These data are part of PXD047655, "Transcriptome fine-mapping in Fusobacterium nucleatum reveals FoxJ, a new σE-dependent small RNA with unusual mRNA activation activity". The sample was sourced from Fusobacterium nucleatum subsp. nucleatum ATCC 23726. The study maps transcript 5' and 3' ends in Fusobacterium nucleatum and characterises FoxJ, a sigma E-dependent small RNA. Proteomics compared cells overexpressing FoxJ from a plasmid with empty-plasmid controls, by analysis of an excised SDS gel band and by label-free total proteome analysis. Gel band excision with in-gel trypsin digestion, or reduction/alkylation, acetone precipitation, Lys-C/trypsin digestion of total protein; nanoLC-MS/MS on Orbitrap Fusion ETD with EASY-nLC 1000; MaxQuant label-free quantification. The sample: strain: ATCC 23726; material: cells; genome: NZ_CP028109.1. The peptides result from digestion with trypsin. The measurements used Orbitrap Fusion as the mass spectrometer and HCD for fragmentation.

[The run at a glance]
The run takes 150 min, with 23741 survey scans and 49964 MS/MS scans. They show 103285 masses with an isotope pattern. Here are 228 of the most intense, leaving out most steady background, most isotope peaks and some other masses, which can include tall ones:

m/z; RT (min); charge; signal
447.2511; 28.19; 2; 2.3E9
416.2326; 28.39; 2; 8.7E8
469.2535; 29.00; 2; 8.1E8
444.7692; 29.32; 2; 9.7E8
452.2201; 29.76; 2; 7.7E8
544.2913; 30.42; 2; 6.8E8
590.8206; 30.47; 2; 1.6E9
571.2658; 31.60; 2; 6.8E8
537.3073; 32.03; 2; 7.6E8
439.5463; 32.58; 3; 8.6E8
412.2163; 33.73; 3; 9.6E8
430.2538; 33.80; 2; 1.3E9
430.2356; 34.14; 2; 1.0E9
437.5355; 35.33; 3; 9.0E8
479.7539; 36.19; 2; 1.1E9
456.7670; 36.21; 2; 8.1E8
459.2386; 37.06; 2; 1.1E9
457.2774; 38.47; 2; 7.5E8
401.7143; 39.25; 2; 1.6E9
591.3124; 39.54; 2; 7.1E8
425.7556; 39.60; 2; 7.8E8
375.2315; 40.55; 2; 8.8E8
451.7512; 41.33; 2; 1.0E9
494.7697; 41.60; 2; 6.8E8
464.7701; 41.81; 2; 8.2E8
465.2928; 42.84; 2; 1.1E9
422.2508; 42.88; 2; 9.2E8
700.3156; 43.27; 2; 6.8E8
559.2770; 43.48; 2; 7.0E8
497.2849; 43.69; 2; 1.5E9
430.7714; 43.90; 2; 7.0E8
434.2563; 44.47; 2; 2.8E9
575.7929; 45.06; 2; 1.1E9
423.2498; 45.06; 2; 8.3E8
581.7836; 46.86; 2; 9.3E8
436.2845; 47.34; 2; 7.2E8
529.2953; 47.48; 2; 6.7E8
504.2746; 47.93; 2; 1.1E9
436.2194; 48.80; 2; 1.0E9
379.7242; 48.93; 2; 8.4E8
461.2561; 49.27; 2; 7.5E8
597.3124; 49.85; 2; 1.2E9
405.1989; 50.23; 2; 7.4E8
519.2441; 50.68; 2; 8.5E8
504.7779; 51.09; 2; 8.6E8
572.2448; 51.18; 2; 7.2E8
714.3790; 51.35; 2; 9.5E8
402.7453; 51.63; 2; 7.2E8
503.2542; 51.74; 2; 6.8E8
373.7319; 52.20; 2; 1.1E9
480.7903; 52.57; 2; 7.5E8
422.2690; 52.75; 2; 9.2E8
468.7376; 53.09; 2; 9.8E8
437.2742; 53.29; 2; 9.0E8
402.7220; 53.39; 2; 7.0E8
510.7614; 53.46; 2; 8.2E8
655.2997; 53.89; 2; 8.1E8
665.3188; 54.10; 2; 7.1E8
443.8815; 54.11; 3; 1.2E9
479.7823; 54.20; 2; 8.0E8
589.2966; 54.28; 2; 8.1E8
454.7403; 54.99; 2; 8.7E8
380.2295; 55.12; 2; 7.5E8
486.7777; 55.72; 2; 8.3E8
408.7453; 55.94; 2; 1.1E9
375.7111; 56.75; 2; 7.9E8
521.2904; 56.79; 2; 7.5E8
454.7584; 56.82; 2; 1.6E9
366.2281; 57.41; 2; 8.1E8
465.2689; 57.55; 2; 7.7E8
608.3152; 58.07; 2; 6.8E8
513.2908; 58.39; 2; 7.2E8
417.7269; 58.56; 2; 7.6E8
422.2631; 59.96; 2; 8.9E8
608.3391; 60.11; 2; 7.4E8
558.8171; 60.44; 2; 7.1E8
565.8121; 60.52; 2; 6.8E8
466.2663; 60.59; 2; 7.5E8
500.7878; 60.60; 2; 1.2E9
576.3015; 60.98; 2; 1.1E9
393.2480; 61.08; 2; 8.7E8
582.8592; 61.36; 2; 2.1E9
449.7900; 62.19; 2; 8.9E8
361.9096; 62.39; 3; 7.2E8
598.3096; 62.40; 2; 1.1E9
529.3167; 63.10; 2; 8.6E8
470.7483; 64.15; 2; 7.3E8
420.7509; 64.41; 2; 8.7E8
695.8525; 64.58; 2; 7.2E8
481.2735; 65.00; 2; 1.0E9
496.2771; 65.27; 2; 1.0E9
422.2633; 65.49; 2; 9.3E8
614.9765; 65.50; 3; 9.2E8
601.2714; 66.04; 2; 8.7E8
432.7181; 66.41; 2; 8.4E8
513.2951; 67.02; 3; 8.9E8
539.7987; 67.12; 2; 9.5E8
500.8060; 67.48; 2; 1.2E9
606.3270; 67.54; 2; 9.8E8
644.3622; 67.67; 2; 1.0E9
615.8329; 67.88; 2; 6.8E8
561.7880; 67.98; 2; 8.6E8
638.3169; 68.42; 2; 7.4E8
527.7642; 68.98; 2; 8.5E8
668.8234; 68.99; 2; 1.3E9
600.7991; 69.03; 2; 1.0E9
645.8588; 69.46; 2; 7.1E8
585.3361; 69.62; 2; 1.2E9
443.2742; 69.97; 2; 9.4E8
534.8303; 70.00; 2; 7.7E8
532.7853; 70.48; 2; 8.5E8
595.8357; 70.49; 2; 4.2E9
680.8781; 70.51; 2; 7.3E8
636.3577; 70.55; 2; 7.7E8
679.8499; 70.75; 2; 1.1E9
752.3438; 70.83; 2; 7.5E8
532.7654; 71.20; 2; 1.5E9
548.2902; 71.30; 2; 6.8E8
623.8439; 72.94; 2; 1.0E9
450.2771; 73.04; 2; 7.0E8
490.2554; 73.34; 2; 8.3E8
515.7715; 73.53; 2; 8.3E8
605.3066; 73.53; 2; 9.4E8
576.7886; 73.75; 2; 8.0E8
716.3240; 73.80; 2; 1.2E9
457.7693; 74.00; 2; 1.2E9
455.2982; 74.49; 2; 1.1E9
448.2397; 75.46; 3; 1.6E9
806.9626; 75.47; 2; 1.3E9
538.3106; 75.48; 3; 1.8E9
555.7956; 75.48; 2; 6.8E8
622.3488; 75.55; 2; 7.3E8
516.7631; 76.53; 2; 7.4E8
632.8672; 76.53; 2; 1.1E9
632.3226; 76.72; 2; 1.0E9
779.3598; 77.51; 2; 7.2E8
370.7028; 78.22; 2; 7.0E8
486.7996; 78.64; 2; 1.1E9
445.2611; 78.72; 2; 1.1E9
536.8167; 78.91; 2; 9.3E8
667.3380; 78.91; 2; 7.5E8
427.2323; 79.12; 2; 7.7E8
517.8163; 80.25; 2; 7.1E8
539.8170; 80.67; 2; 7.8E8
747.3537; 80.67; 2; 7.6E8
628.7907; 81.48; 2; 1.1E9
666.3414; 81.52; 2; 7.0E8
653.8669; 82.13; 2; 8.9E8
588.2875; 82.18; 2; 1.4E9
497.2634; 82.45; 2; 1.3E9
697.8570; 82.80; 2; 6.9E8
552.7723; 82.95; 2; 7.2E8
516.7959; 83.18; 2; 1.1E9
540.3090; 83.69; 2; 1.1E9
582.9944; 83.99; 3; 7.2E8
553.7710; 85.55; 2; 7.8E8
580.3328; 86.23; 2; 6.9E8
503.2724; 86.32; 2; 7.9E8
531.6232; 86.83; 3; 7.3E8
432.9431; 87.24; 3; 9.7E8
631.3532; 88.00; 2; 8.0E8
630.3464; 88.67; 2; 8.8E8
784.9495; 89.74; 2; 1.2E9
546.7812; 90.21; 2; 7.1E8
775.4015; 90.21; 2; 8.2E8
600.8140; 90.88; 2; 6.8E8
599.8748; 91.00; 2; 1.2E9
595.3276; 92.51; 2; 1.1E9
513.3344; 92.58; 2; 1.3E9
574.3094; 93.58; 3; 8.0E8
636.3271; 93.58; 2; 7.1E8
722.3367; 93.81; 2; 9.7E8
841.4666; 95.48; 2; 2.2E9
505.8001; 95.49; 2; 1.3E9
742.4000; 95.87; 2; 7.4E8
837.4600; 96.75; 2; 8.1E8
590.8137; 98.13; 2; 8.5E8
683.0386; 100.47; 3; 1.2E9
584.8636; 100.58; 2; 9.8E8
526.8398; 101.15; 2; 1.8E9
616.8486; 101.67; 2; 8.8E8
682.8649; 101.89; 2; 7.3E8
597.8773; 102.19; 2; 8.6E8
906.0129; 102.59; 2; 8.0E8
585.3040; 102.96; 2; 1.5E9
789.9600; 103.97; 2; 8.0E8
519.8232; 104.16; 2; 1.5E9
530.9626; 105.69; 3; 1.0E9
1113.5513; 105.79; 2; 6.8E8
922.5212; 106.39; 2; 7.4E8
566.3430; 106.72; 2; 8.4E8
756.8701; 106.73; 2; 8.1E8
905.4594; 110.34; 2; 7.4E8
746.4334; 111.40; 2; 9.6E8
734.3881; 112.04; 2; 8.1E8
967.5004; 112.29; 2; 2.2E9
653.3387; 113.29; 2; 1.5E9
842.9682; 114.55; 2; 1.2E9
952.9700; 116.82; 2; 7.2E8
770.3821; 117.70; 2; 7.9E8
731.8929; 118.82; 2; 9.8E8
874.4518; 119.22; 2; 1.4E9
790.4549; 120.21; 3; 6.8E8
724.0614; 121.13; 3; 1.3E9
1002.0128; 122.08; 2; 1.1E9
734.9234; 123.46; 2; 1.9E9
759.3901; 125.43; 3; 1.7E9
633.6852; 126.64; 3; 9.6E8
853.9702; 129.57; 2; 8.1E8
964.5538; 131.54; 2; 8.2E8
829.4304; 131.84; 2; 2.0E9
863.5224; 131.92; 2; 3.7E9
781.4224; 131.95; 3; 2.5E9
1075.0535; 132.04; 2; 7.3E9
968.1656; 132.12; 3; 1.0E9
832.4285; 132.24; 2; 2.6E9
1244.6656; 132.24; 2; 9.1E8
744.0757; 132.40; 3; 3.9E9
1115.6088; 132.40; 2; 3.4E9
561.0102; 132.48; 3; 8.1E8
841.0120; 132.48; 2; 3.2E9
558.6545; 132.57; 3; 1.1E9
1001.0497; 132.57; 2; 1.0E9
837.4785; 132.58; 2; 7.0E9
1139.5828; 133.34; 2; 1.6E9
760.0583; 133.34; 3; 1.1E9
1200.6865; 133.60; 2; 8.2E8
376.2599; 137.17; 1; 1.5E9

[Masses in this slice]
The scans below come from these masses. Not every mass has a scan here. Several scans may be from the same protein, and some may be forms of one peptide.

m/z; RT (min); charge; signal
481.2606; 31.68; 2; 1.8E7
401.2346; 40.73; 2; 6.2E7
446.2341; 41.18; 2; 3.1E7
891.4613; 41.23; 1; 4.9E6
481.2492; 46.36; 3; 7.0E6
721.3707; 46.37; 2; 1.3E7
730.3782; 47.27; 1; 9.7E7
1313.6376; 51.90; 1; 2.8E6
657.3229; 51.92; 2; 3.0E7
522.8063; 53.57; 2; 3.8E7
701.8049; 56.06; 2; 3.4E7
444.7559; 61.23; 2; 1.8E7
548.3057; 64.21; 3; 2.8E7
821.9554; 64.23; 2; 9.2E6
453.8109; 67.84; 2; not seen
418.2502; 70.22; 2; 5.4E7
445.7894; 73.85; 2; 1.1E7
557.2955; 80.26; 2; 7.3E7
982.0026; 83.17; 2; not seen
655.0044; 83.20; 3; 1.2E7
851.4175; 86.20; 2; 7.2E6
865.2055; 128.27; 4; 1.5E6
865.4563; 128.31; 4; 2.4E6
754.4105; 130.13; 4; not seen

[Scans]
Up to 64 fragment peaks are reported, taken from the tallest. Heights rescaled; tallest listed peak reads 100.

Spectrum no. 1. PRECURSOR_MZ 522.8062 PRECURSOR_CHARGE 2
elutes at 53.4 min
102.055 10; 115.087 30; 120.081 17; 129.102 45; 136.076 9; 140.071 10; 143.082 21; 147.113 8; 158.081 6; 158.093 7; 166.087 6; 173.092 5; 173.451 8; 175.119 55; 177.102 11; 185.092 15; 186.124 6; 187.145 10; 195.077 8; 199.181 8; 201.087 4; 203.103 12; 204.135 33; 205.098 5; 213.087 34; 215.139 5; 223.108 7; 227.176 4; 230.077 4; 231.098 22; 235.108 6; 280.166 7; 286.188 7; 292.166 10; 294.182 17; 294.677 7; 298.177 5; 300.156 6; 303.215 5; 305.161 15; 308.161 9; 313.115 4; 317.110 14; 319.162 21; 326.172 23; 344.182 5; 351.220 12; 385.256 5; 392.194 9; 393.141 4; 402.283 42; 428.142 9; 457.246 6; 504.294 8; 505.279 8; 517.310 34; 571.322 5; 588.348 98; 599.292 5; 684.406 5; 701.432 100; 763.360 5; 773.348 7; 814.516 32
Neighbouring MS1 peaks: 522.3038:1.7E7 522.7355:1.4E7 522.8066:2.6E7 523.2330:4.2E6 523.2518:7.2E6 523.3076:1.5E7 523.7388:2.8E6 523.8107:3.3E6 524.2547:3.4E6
Leading candidate: ETILADVKR
Confidence in the match: confident
From: peptidylprolyl isomerase (HMPREF0397_1431, D5RDZ6)
Fragment assignments: y6+ = 701.432, y5+ = 588.348, y1+ = 175.119, y3+ = 402.283, y4+ = 517.310, b2-H2O+ = 213.087, y7+ = 814.516, b3-H2O+ = 326.172, b2+ = 231.098, y6++ = 351.220, a2+ = 203.103, int TI-CO = 187.145, a1+ = 102.055, int IL-CO = 199.181, y5++ = 294.677, y2-NH3+ = 286.188, y1-NH3+ = 158.093, int LAD = 300.156, y2+ = 303.215, b3+ = 344.182, int TI = 215.139, y6-NH3+ = 684.406, y5-NH3+ = 571.322, y3-NH3+ = 385.256, int IL = 227.176

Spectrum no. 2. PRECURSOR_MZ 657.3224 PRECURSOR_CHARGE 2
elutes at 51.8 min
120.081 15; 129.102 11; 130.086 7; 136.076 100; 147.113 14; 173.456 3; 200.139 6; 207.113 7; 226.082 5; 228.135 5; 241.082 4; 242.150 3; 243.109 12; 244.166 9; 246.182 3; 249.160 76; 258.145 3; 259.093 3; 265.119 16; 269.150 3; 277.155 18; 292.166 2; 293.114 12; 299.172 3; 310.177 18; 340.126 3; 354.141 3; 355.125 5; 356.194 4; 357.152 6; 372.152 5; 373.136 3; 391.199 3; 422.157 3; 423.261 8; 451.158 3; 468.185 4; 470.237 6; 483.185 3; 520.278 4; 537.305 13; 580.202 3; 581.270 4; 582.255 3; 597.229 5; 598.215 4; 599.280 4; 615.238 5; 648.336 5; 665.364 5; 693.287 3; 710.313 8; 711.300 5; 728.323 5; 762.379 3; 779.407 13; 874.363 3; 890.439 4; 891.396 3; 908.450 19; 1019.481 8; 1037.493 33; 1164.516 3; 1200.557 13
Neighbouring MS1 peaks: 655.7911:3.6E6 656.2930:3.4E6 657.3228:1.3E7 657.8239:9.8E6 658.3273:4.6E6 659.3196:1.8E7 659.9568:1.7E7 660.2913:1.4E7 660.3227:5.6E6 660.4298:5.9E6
Leading candidate: IYEENQNLYK
Confidence in the match: confident
From: peptidylprolyl isomerase (HMPREF0397_1431, D5RDZ6)
Fragment assignments: Y immonium = 136.076, a2+ = 249.160, y8+ = 1037.493, y7+ = 908.450, b2+ = 277.155, y2+ = 310.177, int YE-CO = 265.119, y1+ = 147.113, y9+ = 1200.557, y4+ = 537.305, y6+ = 779.407, int YE = 293.114, int NQ = 243.109, y1-H2O+ = 129.102, y3+ = 423.261, y8-H2O+ = 1019.481, y1-NH3+ = 130.086, int NL-CO = 200.139, int NQN = 357.152, int NQNL = 470.237, int NL = 228.135, y5+ = 665.364, int ENQ = 372.152, int EEN-H2O = 355.125, y5-NH3+ = 648.336, int EE-H2O = 241.082, y7-H2O+ = 890.439, y4-NH3+ = 520.278, int QNL = 356.194, b7-NH3+ = 874.363, y6-NH3+ = 762.379, int YEE = 422.157, int NLY = 391.199, int EE = 259.093, int EEN = 373.136, int ENQ-H2O = 354.141, y2-H2O+ = 292.166

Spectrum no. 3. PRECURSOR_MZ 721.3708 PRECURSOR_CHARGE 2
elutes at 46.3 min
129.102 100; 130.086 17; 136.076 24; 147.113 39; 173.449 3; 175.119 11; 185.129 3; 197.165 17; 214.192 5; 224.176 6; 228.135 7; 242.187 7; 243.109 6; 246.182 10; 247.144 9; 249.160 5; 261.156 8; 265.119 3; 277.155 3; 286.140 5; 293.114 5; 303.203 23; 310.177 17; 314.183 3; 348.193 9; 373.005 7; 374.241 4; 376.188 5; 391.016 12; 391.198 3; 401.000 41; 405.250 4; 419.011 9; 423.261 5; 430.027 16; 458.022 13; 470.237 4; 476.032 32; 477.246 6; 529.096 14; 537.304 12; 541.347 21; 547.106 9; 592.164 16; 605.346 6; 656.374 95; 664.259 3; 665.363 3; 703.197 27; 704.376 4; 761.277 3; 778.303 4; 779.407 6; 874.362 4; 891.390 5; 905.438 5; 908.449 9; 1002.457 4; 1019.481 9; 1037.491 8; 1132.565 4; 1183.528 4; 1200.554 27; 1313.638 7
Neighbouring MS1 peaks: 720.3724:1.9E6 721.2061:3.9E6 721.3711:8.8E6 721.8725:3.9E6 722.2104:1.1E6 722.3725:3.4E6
Relative to scan 2, this peptide measures about 128.10 Da heavier. The peaks in common include scan 2's y2+, y3+, y4+, y5+, y6+, y7+, y8+ and y9+. Shifted by that mass: that scan's b2+ to 405.250 (b3+ here).
Leading candidate: KIYEENQNLYK
Confidence in the match: confident
From: peptidylprolyl isomerase (HMPREF0397_1431, D5RDZ6)
Fragment assignments: y1-H2O+ = 129.102, y1+ = 147.113, y9+ = 1200.554, Y immonium = 136.076, y2+ = 310.177, y1-NH3+ = 130.086, y4+ = 537.304, b8+ = 1019.481, y7+ = 908.449, y8+ = 1037.491, y10+ = 1313.638, b2+ = 242.187, y6+ = 779.407, b2-H2O+ = 224.176, y3+ = 423.261, a2+ = 214.192, b7+ = 905.438, y9-NH3+ = 1183.528, int NQNL = 470.237, b3+ = 405.250, b9+ = 1132.565, b8-NH3+ = 1002.457, int NLY = 391.198, y5+ = 665.363

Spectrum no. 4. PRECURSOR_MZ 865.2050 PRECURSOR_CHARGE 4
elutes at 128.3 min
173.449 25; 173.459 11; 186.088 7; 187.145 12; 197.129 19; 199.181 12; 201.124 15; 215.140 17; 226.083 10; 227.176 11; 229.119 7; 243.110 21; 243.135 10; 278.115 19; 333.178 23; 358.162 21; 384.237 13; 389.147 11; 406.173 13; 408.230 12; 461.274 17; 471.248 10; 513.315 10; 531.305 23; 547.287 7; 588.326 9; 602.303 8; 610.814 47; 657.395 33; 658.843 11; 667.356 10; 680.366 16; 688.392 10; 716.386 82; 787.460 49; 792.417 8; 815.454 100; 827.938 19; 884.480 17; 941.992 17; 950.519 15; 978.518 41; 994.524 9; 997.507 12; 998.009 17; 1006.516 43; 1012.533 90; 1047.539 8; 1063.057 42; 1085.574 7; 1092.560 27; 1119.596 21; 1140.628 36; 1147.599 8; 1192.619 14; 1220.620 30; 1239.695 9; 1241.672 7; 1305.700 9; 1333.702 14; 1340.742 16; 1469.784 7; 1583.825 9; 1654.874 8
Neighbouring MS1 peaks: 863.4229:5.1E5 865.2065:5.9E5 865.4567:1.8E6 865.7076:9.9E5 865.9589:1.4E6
Leading candidate: RNIFGQVYNQLIEDIANETVKPEEPVKGEK
Confidence in the match: confident
From: peptidylprolyl isomerase (HMPREF0397_1431, D5RDZ6)
Fragment assignments: b7+ = 815.454, y9+ = 1012.533, b6+ = 716.386, a7+ = 787.460, b10++ = 610.814, y18++ = 1006.516, y19++ = 1063.057, b8+ = 978.518, y10+ = 1140.628, y6+ = 657.395, b10+ = 1220.620, b9+ = 1092.560, b4+ = 531.305, y3+ = 333.178, y20++ = 1119.596, int NQ = 243.110, int IED = 358.162, int PV = 197.129, int YN = 278.115, y15++ = 827.938, y18-NH3++ = 998.009, y17++ = 941.992, y16++ = 884.480, int IE-CO = 215.140, y4+ = 461.274, int PEEPVK = 680.366, y12+ = 1340.742, a8+ = 950.519, int TV = 201.124, b11+ = 1333.702, a10+ = 1192.619, int YNQ = 406.173, b3+ = 384.237, int LI-CO = 199.181, b7++ = 408.230, y18-H2O++ = 997.507, b11-NH3++ = 658.843, int LI = 227.176, a6+ = 688.392, int LIED = 471.248, int IE = 243.135, b11++ = 667.356, y11+ = 1239.695, y9-H2O+ = 994.524, y14+ = 1583.825, b5+ = 588.326, b10-NH3++ = 602.303, y14++ = 792.417, y15+ = 1654.874, int DI = 229.119, y13+ = 1469.784, int GQ = 186.088

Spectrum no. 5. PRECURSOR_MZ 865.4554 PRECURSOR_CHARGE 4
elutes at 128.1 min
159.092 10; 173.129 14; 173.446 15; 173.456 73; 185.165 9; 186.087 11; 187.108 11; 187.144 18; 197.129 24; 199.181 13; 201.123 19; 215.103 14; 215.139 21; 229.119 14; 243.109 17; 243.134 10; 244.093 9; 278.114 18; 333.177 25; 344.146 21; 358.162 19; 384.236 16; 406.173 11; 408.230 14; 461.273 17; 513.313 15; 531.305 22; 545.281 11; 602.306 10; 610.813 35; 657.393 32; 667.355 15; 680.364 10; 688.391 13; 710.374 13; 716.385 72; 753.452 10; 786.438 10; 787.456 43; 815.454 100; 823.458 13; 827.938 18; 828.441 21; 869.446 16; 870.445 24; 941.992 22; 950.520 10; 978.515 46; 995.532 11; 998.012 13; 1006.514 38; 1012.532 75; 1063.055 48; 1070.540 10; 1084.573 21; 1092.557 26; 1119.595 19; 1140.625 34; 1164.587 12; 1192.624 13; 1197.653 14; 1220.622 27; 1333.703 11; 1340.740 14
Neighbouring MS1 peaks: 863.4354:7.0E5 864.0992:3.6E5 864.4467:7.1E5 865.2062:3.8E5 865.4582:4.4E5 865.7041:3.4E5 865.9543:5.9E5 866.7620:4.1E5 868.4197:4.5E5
Leading candidate: RNIFGQVYNQLIEDIANETVKPEEPVKGEK selected as M+1
Confidence in the match: confident
From: peptidylprolyl isomerase (HMPREF0397_1431, D5RDZ6)
Fragment assignments: b7+ = 815.454, y9+ = 1012.532, b6+ = 716.385, y19++ = 1063.055, b8+ = 978.515, a7+ = 787.456, y18++ = 1006.514, b10++ = 610.813, y10+ = 1140.625, y6+ = 657.393, b10+ = 1220.622, b9+ = 1092.557, y3+ = 333.177, int PV = 197.129, b4+ = 531.305, y17++ = 941.992, int IE-CO = 215.139, y15++ M+1 = 828.441, y20++ = 1119.595, int IED = 358.162, int TV = 201.123, int YN = 278.114, y15++ = 827.938, y4+ = 461.273, int NQ = 243.109, b3+ = 384.236, b11++ = 667.355, b7++ = 408.230, int DI = 229.119, y12+ = 1340.740, int TV-CO = 173.129, a10+ = 1192.624, a6+ = 688.391, int YNQ = 406.173, b11+ = 1333.703, int GQ = 186.087, int PEEPVK = 680.364, a8+ = 950.520, y7+ = 786.438, int IE = 243.134, int NE = 244.093

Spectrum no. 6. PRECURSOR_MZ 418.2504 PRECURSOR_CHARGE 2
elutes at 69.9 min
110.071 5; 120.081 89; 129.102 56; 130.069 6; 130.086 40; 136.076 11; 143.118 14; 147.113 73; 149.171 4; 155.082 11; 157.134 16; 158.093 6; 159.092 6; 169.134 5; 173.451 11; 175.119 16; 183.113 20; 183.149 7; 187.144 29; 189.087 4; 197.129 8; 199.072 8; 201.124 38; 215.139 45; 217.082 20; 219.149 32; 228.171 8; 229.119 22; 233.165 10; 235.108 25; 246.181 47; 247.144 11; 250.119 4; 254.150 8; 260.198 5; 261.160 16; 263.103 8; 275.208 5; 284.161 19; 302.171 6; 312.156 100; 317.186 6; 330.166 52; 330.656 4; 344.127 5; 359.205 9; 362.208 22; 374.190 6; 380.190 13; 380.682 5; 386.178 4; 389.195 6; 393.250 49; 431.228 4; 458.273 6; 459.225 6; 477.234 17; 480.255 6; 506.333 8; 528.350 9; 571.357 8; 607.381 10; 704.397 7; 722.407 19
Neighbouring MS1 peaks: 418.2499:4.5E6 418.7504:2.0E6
Leading candidate: IDTIFVK
Confidence in the match: confident
From: peptidylprolyl isomerase (HMPREF0397_1431, D5RDZ6)
Fragment assignments: b3-H2O+ = 312.156, F immonium = 120.081, y1+ = 147.113, y1-H2O+ = 129.102, b3+ = 330.166, y3+ = 393.250, y2+ = 246.181, int TI = 215.139, y1-NH3+ = 130.086, a2+ = 201.124, int FV-CO = 219.149, int TI-CO = 187.144, int TIF = 362.208, b2+ = 229.119, int DT = 217.082, y6+ = 722.407, int DTIF = 477.234, int IF = 261.160, int FV = 247.144, int IF-CO = 233.165, y5+ = 607.381, int DT-H2O = 199.072, y2-H2O+ = 228.171, y4+ = 506.333, int TI-H2O = 197.129, y6-H2O+ = 704.397, a3+ = 302.171, int DT-CO = 189.087

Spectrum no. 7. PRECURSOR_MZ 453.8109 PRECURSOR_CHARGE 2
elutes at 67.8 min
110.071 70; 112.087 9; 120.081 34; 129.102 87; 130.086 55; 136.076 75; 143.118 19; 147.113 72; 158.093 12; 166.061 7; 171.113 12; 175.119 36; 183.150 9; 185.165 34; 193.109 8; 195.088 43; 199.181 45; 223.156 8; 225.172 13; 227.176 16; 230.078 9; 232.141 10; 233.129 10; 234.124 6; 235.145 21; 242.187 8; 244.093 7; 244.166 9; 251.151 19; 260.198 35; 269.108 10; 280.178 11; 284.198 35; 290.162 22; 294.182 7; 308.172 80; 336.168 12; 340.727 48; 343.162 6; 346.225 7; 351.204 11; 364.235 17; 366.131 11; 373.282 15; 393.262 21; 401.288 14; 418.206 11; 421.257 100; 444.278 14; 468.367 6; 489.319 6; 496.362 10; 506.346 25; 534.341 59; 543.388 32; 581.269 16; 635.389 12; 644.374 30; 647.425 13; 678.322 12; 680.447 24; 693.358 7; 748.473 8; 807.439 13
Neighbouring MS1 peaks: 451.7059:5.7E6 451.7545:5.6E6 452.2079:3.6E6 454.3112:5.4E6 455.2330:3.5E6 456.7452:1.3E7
Leading candidate: ILHGILLK
Confidence in the match: confident
From: peptidylprolyl isomerase (HMPREF0397_1431, D5RDZ6)
Fragment assignments: b4+ = 421.257, y1-H2O+ = 129.102, int LHG = 308.172, y1+ = 147.113, H immonium = 110.071, b5+ = 534.341, y1-NH3+ = 130.086, y6++ = 340.727, a2+ = 199.181, int GIL = 284.198, y2+ = 260.198, y5+ = 543.388, a5+ = 506.346, y6+ = 680.447, a4+ = 393.262, b3+ = 364.235, b2+ = 227.176, y3+ = 373.282, b6+ = 647.425, y2-H2O+ = 242.187, b3-H2O+ = 346.225

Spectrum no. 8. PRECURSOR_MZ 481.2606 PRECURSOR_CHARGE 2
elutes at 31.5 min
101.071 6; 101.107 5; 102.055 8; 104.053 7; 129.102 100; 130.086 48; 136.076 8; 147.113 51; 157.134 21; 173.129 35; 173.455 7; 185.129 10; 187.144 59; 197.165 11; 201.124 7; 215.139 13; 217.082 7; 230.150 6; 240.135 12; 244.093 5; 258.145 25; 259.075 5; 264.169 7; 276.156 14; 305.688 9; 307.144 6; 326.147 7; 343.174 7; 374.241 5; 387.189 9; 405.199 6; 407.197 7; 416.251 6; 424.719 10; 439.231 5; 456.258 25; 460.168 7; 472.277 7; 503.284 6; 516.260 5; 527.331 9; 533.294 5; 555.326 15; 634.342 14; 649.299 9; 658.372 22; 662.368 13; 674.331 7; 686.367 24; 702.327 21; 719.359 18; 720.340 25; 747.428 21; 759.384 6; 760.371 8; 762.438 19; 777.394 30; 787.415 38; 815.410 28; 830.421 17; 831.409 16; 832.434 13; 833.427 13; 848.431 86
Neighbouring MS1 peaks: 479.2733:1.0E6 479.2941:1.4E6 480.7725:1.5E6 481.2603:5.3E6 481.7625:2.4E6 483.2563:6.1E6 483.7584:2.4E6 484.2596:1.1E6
Leading candidate: IADRVMEK
Confidence in the match: confident
From: Iron-sulfur cluster carrier protein (HMPREF0397_1077, D5RCZ2)
Fragment assignments: y1-H2O+ = 129.102, y7+ = 848.431, y1+ = 147.113, y1-NH3+ = 130.086, a7+ = 787.415, y6+ = 777.394, b7+ = 815.410, y2-H2O+ = 258.145, b4+ = 456.258, b6+ = 686.367, a6+ = 658.372, a2+ = 157.134, y7-H2O+ = 830.421, y7-NH3+ = 831.409, b5+ = 555.326, y2+ = 276.156, y5+ = 662.368, b2+ = 185.129, y7++ = 424.719, a5+ = 527.331, E immonium = 102.055, y6-NH3+ = 760.371, y3+ = 407.197, M immonium = 104.053, int ADR = 343.174, y6-H2O+ = 759.384, int RVME = 516.260, b4-NH3+ = 439.231, K immonium = 101.107
Probable second peptide in the scan: TLLTKEEK, 2+, precursor 481.28. Ions: b2+ = 215.139, y3+ = 405.199, y4+ = 533.294, y5+ = 634.342, y6+ = 747.428

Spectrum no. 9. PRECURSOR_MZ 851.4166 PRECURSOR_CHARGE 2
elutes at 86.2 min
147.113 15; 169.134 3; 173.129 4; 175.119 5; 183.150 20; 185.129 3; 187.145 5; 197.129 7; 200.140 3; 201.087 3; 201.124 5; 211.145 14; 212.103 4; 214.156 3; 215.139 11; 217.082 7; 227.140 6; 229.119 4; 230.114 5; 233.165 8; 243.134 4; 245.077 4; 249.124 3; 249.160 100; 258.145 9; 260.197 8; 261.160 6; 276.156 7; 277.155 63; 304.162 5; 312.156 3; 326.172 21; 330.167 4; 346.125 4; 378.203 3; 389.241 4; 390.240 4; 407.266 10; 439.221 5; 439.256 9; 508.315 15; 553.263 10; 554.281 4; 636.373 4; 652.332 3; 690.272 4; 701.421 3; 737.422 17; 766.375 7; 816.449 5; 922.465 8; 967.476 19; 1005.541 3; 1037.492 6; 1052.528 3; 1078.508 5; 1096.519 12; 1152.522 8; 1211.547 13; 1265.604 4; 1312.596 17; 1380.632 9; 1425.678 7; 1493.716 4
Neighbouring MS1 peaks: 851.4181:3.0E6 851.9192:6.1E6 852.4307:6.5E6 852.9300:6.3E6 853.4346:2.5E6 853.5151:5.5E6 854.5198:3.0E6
Leading candidate: IYLTDEN(+0.98)DTQTFLK
Confidence in the match: probable
From: Iron-sulfur cluster carrier protein (HMPREF0397_1077, D5RCZ2)
Fragment assignments: a2+ = 249.160, b2+ = 277.155, y8+ = 967.476, y11+ = 1312.596, y6+ = 737.422, y1+ = 147.113, y4+ = 508.315, y10+ = 1211.547, y9+ = 1096.519, int LT = 215.139, y3+ = 407.266, y2+ = 260.197, int FL-CO = 233.165, int TD = 217.082, int LT-H2O = 197.129, y12+ = 1425.678, int FL = 261.160, int TQ = 230.114, y9-H2O+ = 1078.508, int LT-CO = 187.145, b3+ = 390.240, y5+ = 636.373, int LTD = 330.167, int TQ-H2O = 212.103, int DE = 245.077, int TDE = 346.125, int TF = 249.124, int LTD-H2O = 312.156, int YLT = 378.203

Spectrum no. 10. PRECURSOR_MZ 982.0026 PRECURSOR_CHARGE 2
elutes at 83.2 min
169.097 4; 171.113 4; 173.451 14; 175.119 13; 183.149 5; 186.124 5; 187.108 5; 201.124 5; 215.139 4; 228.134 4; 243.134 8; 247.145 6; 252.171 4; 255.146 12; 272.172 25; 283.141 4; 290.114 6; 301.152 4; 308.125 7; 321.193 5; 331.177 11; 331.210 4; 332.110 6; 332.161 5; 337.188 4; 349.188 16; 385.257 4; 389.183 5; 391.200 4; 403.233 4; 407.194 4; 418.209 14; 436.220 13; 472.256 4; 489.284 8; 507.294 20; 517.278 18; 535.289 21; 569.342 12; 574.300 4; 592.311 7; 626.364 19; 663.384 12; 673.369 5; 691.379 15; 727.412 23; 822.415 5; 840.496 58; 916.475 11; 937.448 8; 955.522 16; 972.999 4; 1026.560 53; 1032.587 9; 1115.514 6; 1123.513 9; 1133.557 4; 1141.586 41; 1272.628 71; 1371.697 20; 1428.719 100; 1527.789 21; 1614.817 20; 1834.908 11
Leading candidate: KGYSVGVMDADITGPSIPR
Confidence in the match: confident
From: Iron-sulfur cluster carrier protein (HMPREF0397_1077, D5RCZ2)
Fragment assignments: y14+ = 1428.719, y12+ = 1272.628, y8+ = 840.496, y10+ = 1026.560, y11+ = 1141.586, y2+ = 272.172, y7+ = 727.412, y15+ = 1527.789, b5+ = 535.289, a5+ = 507.294, y13+ = 1371.697, y16+ = 1614.817, y6+ = 626.364, b5-H2O+ = 517.278, y9+ = 955.522, b3+ = 349.188, b7+ = 691.379, b4-H2O+ = 418.209, b4+ = 436.220, y1+ = 175.119, y5+ = 569.342, y2-NH3+ = 255.146, a7+ = 663.384, y18+ = 1834.908, b3-H2O+ = 331.177, b11+ = 1123.513, b9+ = 937.448, int GYS = 308.125, b6+ = 592.311, int GYS-H2O = 290.114, b3-NH3+ = 332.161, int SV = 187.108, a3+ = 321.193, b2+ = 186.124, int SI = 201.124, b7-H2O+ = 673.369, b8+ = 822.415, int IT = 215.139, b6-H2O+ = 574.300, y3+ = 385.257, int GYSV = 407.194, b2-NH3+ = 169.097, parent-H2O++ = 972.999

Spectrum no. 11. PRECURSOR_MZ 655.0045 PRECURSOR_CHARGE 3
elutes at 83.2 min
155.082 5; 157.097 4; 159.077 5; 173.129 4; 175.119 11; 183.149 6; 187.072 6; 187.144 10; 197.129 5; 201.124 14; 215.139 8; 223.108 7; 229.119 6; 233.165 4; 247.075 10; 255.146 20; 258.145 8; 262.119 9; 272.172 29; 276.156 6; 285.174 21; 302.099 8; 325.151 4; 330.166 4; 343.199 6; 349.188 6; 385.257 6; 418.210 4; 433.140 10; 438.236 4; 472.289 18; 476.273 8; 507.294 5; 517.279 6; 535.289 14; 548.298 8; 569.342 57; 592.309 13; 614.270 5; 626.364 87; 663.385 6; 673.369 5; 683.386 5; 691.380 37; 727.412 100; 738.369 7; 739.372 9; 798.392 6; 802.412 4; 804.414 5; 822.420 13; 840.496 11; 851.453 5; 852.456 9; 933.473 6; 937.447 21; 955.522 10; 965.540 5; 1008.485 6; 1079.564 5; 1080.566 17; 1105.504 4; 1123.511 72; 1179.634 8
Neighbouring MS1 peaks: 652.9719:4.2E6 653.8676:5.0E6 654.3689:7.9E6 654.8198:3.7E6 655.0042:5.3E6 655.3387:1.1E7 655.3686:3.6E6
Same neutral mass as scan 10, in a different charge state and at about the same time. The peaks in common include scan 10's y1+, y2+, y3+, y5+, y6+, y7+, y8+ and y9+.
Leading candidate: KGYSVGVMDADITGPSIPR
Confidence in the match: confident
From: Iron-sulfur cluster carrier protein (HMPREF0397_1077, D5RCZ2)
Fragment assignments: y7+ = 727.412, y6+ = 626.364, b11+ = 1123.511, y5+ = 569.342, b7+ = 691.380, y2+ = 272.172, b9+ = 937.447, y5++ = 285.174, y2-NH3+ = 255.146, y4+ = 472.289, b5+ = 535.289, int SI = 201.124, b6+ = 592.309, b8+ = 822.420, y8+ = 840.496, y1+ = 175.119, y9+ = 955.522, int MD = 247.075, int MDAD = 433.140, int IT-CO = 187.144, int DAD = 302.099, int IT = 215.139, b10+ = 1008.485, b5-H2O+ = 517.279, int DA = 187.072, y3+ = 385.257, int DI = 229.119, b3+ = 349.188, a7+ = 663.385, b8-H2O+ = 804.414, int IT-H2O = 197.129, int TG = 159.077, b7-H2O+ = 673.369, a5+ = 507.294, int GP = 155.082, b11-H2O+ = 1105.504, int VG = 157.097, b4-H2O+ = 418.210, int DIT = 330.166, int SI-CO = 173.129
Probable second peptide in the scan: KVDIIFDSIEK, 2+, precursor 653.87. Ions: y2+ = 276.156, b3+ = 343.199, y4+ = 476.273, y6+ = 738.369, y7+ = 851.453, y9+ = 1079.564

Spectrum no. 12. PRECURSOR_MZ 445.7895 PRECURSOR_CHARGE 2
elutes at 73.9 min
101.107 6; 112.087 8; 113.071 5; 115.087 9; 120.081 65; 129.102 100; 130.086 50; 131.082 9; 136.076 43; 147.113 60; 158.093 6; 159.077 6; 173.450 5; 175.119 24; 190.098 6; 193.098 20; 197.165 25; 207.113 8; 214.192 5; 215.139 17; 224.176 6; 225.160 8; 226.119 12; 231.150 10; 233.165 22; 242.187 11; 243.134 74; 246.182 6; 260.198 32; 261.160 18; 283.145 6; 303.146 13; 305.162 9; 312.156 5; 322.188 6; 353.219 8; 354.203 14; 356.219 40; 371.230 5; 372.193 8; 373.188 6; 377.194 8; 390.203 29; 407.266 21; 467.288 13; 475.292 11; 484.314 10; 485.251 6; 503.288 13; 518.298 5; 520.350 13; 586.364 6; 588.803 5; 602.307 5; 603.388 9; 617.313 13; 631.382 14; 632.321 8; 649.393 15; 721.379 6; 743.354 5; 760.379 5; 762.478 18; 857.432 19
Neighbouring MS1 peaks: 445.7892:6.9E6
Leading candidate: KLELFIK
Confidence in the match: confident
From: Acyltransferase (HMPREF0397_1939, D5RFF4)
Fragment assignments: y1-H2O+ = 129.102, F immonium = 120.081, y1+ = 147.113, y1-NH3+ = 130.086, int LEL = 356.219, y2+ = 260.198, int ELF = 390.203, y3+ = 407.266, y6+ = 762.478, y5+ = 649.393, b5+ = 631.382, b3-NH3+ = 354.203, int LELF = 503.288, b4-NH3+ = 467.288, y4+ = 520.350, b2+ = 242.187, b4+ = 484.314, a5+ = 603.388, b2-NH3+ = 225.160, b3-H2O+ = 353.219, int ELF-H2O = 372.193, a1+ = 101.107, b2-H2O+ = 224.176, b3+ = 371.230, a2+ = 214.192

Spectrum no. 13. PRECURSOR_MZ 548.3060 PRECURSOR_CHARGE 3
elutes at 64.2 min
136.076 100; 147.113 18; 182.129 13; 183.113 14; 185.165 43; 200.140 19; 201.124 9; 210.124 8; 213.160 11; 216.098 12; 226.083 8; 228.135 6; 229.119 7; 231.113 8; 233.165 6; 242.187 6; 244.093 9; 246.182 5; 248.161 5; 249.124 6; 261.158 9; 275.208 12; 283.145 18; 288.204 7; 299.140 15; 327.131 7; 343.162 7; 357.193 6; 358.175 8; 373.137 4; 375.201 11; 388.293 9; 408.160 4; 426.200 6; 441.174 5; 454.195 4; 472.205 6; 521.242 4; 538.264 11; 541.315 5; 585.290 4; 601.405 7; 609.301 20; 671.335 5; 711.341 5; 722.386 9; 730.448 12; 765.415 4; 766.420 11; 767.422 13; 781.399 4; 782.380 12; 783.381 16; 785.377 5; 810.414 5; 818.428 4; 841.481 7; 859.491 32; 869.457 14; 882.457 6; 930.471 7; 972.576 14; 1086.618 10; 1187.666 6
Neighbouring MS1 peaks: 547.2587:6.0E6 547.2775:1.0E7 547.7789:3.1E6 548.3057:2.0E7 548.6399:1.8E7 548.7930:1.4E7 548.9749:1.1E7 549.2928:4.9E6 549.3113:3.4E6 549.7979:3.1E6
Leading candidate: IVENTNIEENVLKK
Confidence in the match: confident
From: peptidylprolyl isomerase (HMPREF0397_1431, D5RDZ6)
Fragment assignments: a2+ = 185.165, y7+ = 859.491, y1+ = 147.113, y8+ = 972.576, y6+ = 730.448, y2+ = 275.208, b2+ = 213.160, y9+ = 1086.618, y3+ = 388.293, int VEN = 343.162, y7-H2O+ = 841.481, y5+ = 601.405, y10+ = 1187.666, int EENV = 472.205, b6+ = 671.335, int EEN = 373.137, y13++ = 765.415
Probable second peptide in the scan: QVFLAYNNK, 2+, precursor 548.79. Ions: b2+ = 228.135, y2+ = 261.158, y3+ = 375.201, y4+ = 538.264, y5+ = 609.301, b6+ = 722.386, y7+ = 869.457

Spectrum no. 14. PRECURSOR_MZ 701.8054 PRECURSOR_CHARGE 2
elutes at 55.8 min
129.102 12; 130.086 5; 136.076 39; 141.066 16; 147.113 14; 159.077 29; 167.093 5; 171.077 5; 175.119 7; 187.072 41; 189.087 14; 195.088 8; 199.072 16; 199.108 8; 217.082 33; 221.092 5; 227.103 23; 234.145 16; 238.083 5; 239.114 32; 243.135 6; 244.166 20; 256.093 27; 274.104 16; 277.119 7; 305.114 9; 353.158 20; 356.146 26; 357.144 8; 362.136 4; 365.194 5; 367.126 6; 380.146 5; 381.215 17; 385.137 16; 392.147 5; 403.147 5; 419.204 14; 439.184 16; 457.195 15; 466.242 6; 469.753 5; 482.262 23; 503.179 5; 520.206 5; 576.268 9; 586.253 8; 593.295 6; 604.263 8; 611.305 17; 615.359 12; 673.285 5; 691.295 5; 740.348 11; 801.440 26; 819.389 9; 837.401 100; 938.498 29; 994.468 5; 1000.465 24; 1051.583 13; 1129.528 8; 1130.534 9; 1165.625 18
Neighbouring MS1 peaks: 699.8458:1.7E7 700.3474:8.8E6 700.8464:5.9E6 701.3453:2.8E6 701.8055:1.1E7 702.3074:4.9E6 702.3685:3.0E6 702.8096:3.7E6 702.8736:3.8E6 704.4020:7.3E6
Leading candidate: GESEYPEETFSK
Confidence in the match: confident
From: Iron-sulfur cluster carrier protein (HMPREF0397_1077, D5RCZ2)
Fragment assignments: y7+ = 837.401, b2+ = 187.072, Y immonium = 136.076, int ES = 217.082, a2+ = 159.077, b3-H2O+ = 256.093, int PEE = 356.146, y8+ = 1000.465, int PE = 227.103, y4+ = 482.262, y5+ = 611.305, y3+ = 381.215, int ES-H2O = 199.072, b4-H2O+ = 385.137, b3+ = 274.104, y2+ = 234.145, int PEET = 457.195, y7++ = 419.204, y1+ = 147.113, int ES-CO = 189.087, y1-H2O+ = 129.102, y6+ = 740.348, y7-H2O+ = 819.389, int PEETF = 604.263, int PE-CO = 199.108, y5-H2O+ = 593.295, int SEY = 380.146, b4+ = 403.147, y1-NH3+ = 130.086, int PEETFS = 691.295, int SEY-H2O = 362.136

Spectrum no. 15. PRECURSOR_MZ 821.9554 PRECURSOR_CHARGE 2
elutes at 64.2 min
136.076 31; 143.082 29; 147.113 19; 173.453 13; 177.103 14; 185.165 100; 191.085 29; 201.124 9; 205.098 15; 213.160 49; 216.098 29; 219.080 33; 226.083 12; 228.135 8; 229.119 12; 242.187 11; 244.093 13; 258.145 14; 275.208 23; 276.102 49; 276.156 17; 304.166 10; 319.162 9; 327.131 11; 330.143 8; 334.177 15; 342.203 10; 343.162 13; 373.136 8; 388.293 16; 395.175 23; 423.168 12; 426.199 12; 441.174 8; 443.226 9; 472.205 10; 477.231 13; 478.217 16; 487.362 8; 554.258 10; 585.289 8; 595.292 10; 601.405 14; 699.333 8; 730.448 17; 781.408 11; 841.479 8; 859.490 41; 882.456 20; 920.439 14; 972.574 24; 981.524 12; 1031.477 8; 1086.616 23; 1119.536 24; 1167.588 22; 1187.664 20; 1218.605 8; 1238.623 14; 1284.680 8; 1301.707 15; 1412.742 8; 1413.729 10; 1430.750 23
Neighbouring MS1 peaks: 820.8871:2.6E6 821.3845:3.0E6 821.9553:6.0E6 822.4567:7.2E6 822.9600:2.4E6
The same neutral mass as scan 13, in a different charge state and at about the same time. The peaks in common include scan 13's y2+, y3+, y5+, y6+, y7+, y8+, y9+ and y10+.
Leading candidate: IVENTNIEENVLKK
Confidence in the match: confident
From: peptidylprolyl isomerase (HMPREF0397_1431, D5RDZ6)
Fragment assignments: a2+ = 185.165, b2+ = 213.160, y7+ = 859.490, y8+ = 972.574, y12+ = 1430.750, y2+ = 275.208, y9+ = 1086.616, y10+ = 1187.664, y1+ = 147.113, y6+ = 730.448, y3+ = 388.293, y11+ = 1301.707, y5+ = 601.405, int VEN = 343.162, int EENV = 472.205, b3+ = 342.203, y12-NH3+ = 1413.729, int NTNI = 443.226, y7-H2O+ = 841.479, y11-NH3+ = 1284.680, int NTN = 330.143, y4+ = 487.362, y12-H2O+ = 1412.742, int EEN = 373.136

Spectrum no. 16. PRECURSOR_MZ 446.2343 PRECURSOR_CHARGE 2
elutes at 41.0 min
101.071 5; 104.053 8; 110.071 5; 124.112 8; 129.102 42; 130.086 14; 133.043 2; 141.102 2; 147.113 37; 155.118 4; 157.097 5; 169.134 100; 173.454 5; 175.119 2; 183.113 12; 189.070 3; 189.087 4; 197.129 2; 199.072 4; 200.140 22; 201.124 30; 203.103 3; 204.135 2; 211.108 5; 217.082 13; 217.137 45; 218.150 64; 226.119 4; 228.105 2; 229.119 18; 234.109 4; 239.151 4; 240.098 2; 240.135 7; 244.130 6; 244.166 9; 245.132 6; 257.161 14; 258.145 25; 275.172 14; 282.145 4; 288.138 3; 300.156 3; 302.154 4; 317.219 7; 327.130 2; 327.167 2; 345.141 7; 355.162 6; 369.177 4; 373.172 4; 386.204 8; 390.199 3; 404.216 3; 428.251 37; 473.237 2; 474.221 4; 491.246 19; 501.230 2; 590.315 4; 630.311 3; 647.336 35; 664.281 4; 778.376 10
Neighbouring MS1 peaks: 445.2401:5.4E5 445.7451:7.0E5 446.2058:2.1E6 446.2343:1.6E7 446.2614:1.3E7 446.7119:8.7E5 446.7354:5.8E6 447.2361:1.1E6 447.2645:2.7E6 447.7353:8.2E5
Leading candidate: LMGVSEQK
Confidence in the match: confident
From: Iron-sulfur cluster carrier protein (HMPREF0397_1077, D5RCZ2)
Fragment assignments: a2+ = 217.137, y1-H2O+ = 129.102, y1+ = 147.113, y6+ = 647.336, y2-NH3+ = 258.145, y4+ = 491.246, y2-H2O+ = 257.161, y2+ = 275.172, y1-NH3+ = 130.086, y7+ = 778.376, y3-H2O+ = 386.204, M immonium = 104.053, int SEQ = 345.141, b2+ = 245.132, int GVS = 244.130, Q immonium = 101.071, b3+ = 302.154, int GVSE = 373.172, y4-NH3+ = 474.221, y5+ = 590.315, int GVS-H2O = 226.119, int MGV = 288.138, y3+ = 404.216, y6-NH3+ = 630.311, y4-H2O+ = 473.237, int SEQ-H2O = 327.130

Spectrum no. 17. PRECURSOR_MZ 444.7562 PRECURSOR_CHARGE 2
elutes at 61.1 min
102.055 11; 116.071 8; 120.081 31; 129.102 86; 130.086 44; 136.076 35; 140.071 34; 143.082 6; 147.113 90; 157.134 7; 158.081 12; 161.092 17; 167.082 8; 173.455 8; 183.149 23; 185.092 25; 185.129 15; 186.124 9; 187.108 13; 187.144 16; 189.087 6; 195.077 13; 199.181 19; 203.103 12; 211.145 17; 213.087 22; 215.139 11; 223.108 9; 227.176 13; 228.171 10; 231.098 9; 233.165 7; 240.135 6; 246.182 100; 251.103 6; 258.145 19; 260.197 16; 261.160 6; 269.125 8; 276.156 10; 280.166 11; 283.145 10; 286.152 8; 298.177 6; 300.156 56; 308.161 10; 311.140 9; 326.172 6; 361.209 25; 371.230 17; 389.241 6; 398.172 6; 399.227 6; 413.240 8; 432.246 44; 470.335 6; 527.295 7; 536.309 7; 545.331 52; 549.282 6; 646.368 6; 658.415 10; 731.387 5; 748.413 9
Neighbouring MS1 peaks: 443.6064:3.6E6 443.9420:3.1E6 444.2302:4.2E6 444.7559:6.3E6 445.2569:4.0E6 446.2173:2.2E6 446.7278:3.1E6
Compared with scan 1, the neutral mass is about 156.10 Da lighter. Shared peaks include that scan's b2+. Moved by the same mass: scan 1's y2+ to 147.113 (y1+ here), y3+ to 246.182 (y2+ here), y4+ to 361.209 (y3+ here), y5+ to 432.246 (y4+ here), y6+ to 545.331 (y5+ here).
Leading candidate: ETILADVK
Confidence in the match: confident
From: peptidylprolyl isomerase (HMPREF0397_1431, D5RDZ6)
Fragment assignments: y2+ = 246.182, y1+ = 147.113, y1-H2O+ = 129.102, int LAD = 300.156, y5+ = 545.331, y4+ = 432.246, y1-NH3+ = 130.086, y3+ = 361.209, b2-H2O+ = 213.087, y7-H2O++ = 371.230, a2+ = 203.103, a1+ = 102.055, y2-H2O+ = 228.171, y6+ = 658.415, b2+ = 231.098, int ILAD = 413.240, int LADV = 399.227, b3-H2O+ = 326.172

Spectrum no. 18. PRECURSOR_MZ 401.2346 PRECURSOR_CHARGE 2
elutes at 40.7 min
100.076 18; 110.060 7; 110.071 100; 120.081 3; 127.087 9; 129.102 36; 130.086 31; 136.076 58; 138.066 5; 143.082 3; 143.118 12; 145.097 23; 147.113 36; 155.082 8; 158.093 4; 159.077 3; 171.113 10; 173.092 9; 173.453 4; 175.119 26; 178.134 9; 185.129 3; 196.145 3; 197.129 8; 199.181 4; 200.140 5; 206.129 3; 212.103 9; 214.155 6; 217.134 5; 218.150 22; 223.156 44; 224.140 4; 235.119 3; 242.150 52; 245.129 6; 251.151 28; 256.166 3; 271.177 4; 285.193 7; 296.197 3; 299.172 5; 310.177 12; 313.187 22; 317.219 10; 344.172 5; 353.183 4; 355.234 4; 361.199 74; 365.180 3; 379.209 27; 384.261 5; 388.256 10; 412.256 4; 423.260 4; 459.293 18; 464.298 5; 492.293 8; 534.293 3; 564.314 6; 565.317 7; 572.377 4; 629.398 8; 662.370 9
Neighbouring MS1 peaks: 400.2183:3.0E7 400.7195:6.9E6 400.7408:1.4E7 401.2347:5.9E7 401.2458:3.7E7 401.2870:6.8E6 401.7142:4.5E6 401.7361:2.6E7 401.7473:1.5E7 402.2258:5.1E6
Leading candidate: unknown

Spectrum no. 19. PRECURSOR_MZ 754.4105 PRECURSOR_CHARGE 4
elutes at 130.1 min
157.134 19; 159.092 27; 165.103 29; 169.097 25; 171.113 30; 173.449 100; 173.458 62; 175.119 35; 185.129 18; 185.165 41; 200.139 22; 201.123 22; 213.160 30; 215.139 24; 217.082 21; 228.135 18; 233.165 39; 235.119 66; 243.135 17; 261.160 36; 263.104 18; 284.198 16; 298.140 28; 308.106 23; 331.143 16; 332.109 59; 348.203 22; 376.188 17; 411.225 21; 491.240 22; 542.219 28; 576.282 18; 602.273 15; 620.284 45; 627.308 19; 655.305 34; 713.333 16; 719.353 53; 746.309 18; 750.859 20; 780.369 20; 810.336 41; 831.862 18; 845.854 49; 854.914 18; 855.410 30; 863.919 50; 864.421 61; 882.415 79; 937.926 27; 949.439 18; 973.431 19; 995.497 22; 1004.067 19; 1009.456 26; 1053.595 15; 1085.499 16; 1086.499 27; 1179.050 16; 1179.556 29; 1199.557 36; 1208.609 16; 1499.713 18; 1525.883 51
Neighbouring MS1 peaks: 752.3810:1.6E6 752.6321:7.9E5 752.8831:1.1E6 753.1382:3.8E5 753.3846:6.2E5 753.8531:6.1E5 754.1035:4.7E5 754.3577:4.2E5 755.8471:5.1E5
Leading candidate: none found

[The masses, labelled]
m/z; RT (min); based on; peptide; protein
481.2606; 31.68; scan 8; IADRVMEK; Iron-sulfur cluster carrier protein (D5RCZ2)
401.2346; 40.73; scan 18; no label; -
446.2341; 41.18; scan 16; LMGVSEQK; Iron-sulfur cluster carrier protein (D5RCZ2)
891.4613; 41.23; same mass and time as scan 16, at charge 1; LMGVSEQK; Iron-sulfur cluster carrier protein (D5RCZ2)
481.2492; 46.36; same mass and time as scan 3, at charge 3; KIYEENQNLYK; peptidylprolyl isomerase (D5RDZ6)
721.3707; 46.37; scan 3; KIYEENQNLYK; peptidylprolyl isomerase (D5RDZ6)
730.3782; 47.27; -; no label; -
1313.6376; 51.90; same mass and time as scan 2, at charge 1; IYEENQNLYK; peptidylprolyl isomerase (D5RDZ6)
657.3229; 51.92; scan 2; IYEENQNLYK; peptidylprolyl isomerase (D5RDZ6)
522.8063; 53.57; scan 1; ETILADVKR; peptidylprolyl isomerase (D5RDZ6)
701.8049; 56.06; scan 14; GESEYPEETFSK; Iron-sulfur cluster carrier protein (D5RCZ2)
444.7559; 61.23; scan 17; ETILADVK; peptidylprolyl isomerase (D5RDZ6)
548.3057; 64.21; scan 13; IVENTNIEENVLKK; peptidylprolyl isomerase (D5RDZ6)
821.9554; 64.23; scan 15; IVENTNIEENVLKK; peptidylprolyl isomerase (D5RDZ6)
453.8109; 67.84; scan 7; ILHGILLK; peptidylprolyl isomerase (D5RDZ6)
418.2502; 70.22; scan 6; IDTIFVK; peptidylprolyl isomerase (D5RDZ6)
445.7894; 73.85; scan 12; KLELFIK; Acyltransferase (D5RFF4)
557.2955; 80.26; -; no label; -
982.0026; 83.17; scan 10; KGYSVGVMDADITGPSIPR; Iron-sulfur cluster carrier protein (D5RCZ2)
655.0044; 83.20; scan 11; KGYSVGVMDADITGPSIPR; Iron-sulfur cluster carrier protein (D5RCZ2)
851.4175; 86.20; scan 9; IYLTDEN(+0.98)DTQTFLK; Iron-sulfur cluster carrier protein (D5RCZ2)
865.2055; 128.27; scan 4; RNIFGQVYNQLIEDIANETVKPEEPVKGEK; peptidylprolyl isomerase (D5RDZ6)
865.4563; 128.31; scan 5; RNIFGQVYNQLIEDIANETVKPEEPVKGEK selected as M+1; peptidylprolyl isomerase (D5RDZ6)
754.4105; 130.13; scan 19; no label; -

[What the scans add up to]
- Scans 1, 2, 3, 4, 5, 6, 7, 13, 15 and 17: 8 peptides of peptidylprolyl isomerase (HMPREF0397_1431, D5RDZ6). These scans cover residues 6-13, 48-71, 78-84 and 177-214 of its 227 residues.
- Scans 8, 9, 10, 11, 14 and 16: 5 peptides of Iron-sulfur cluster carrier protein (HMPREF0397_1077, D5RCZ2). These scans cover residues 44-70, 199-212 and 234-253 of its 257 residues.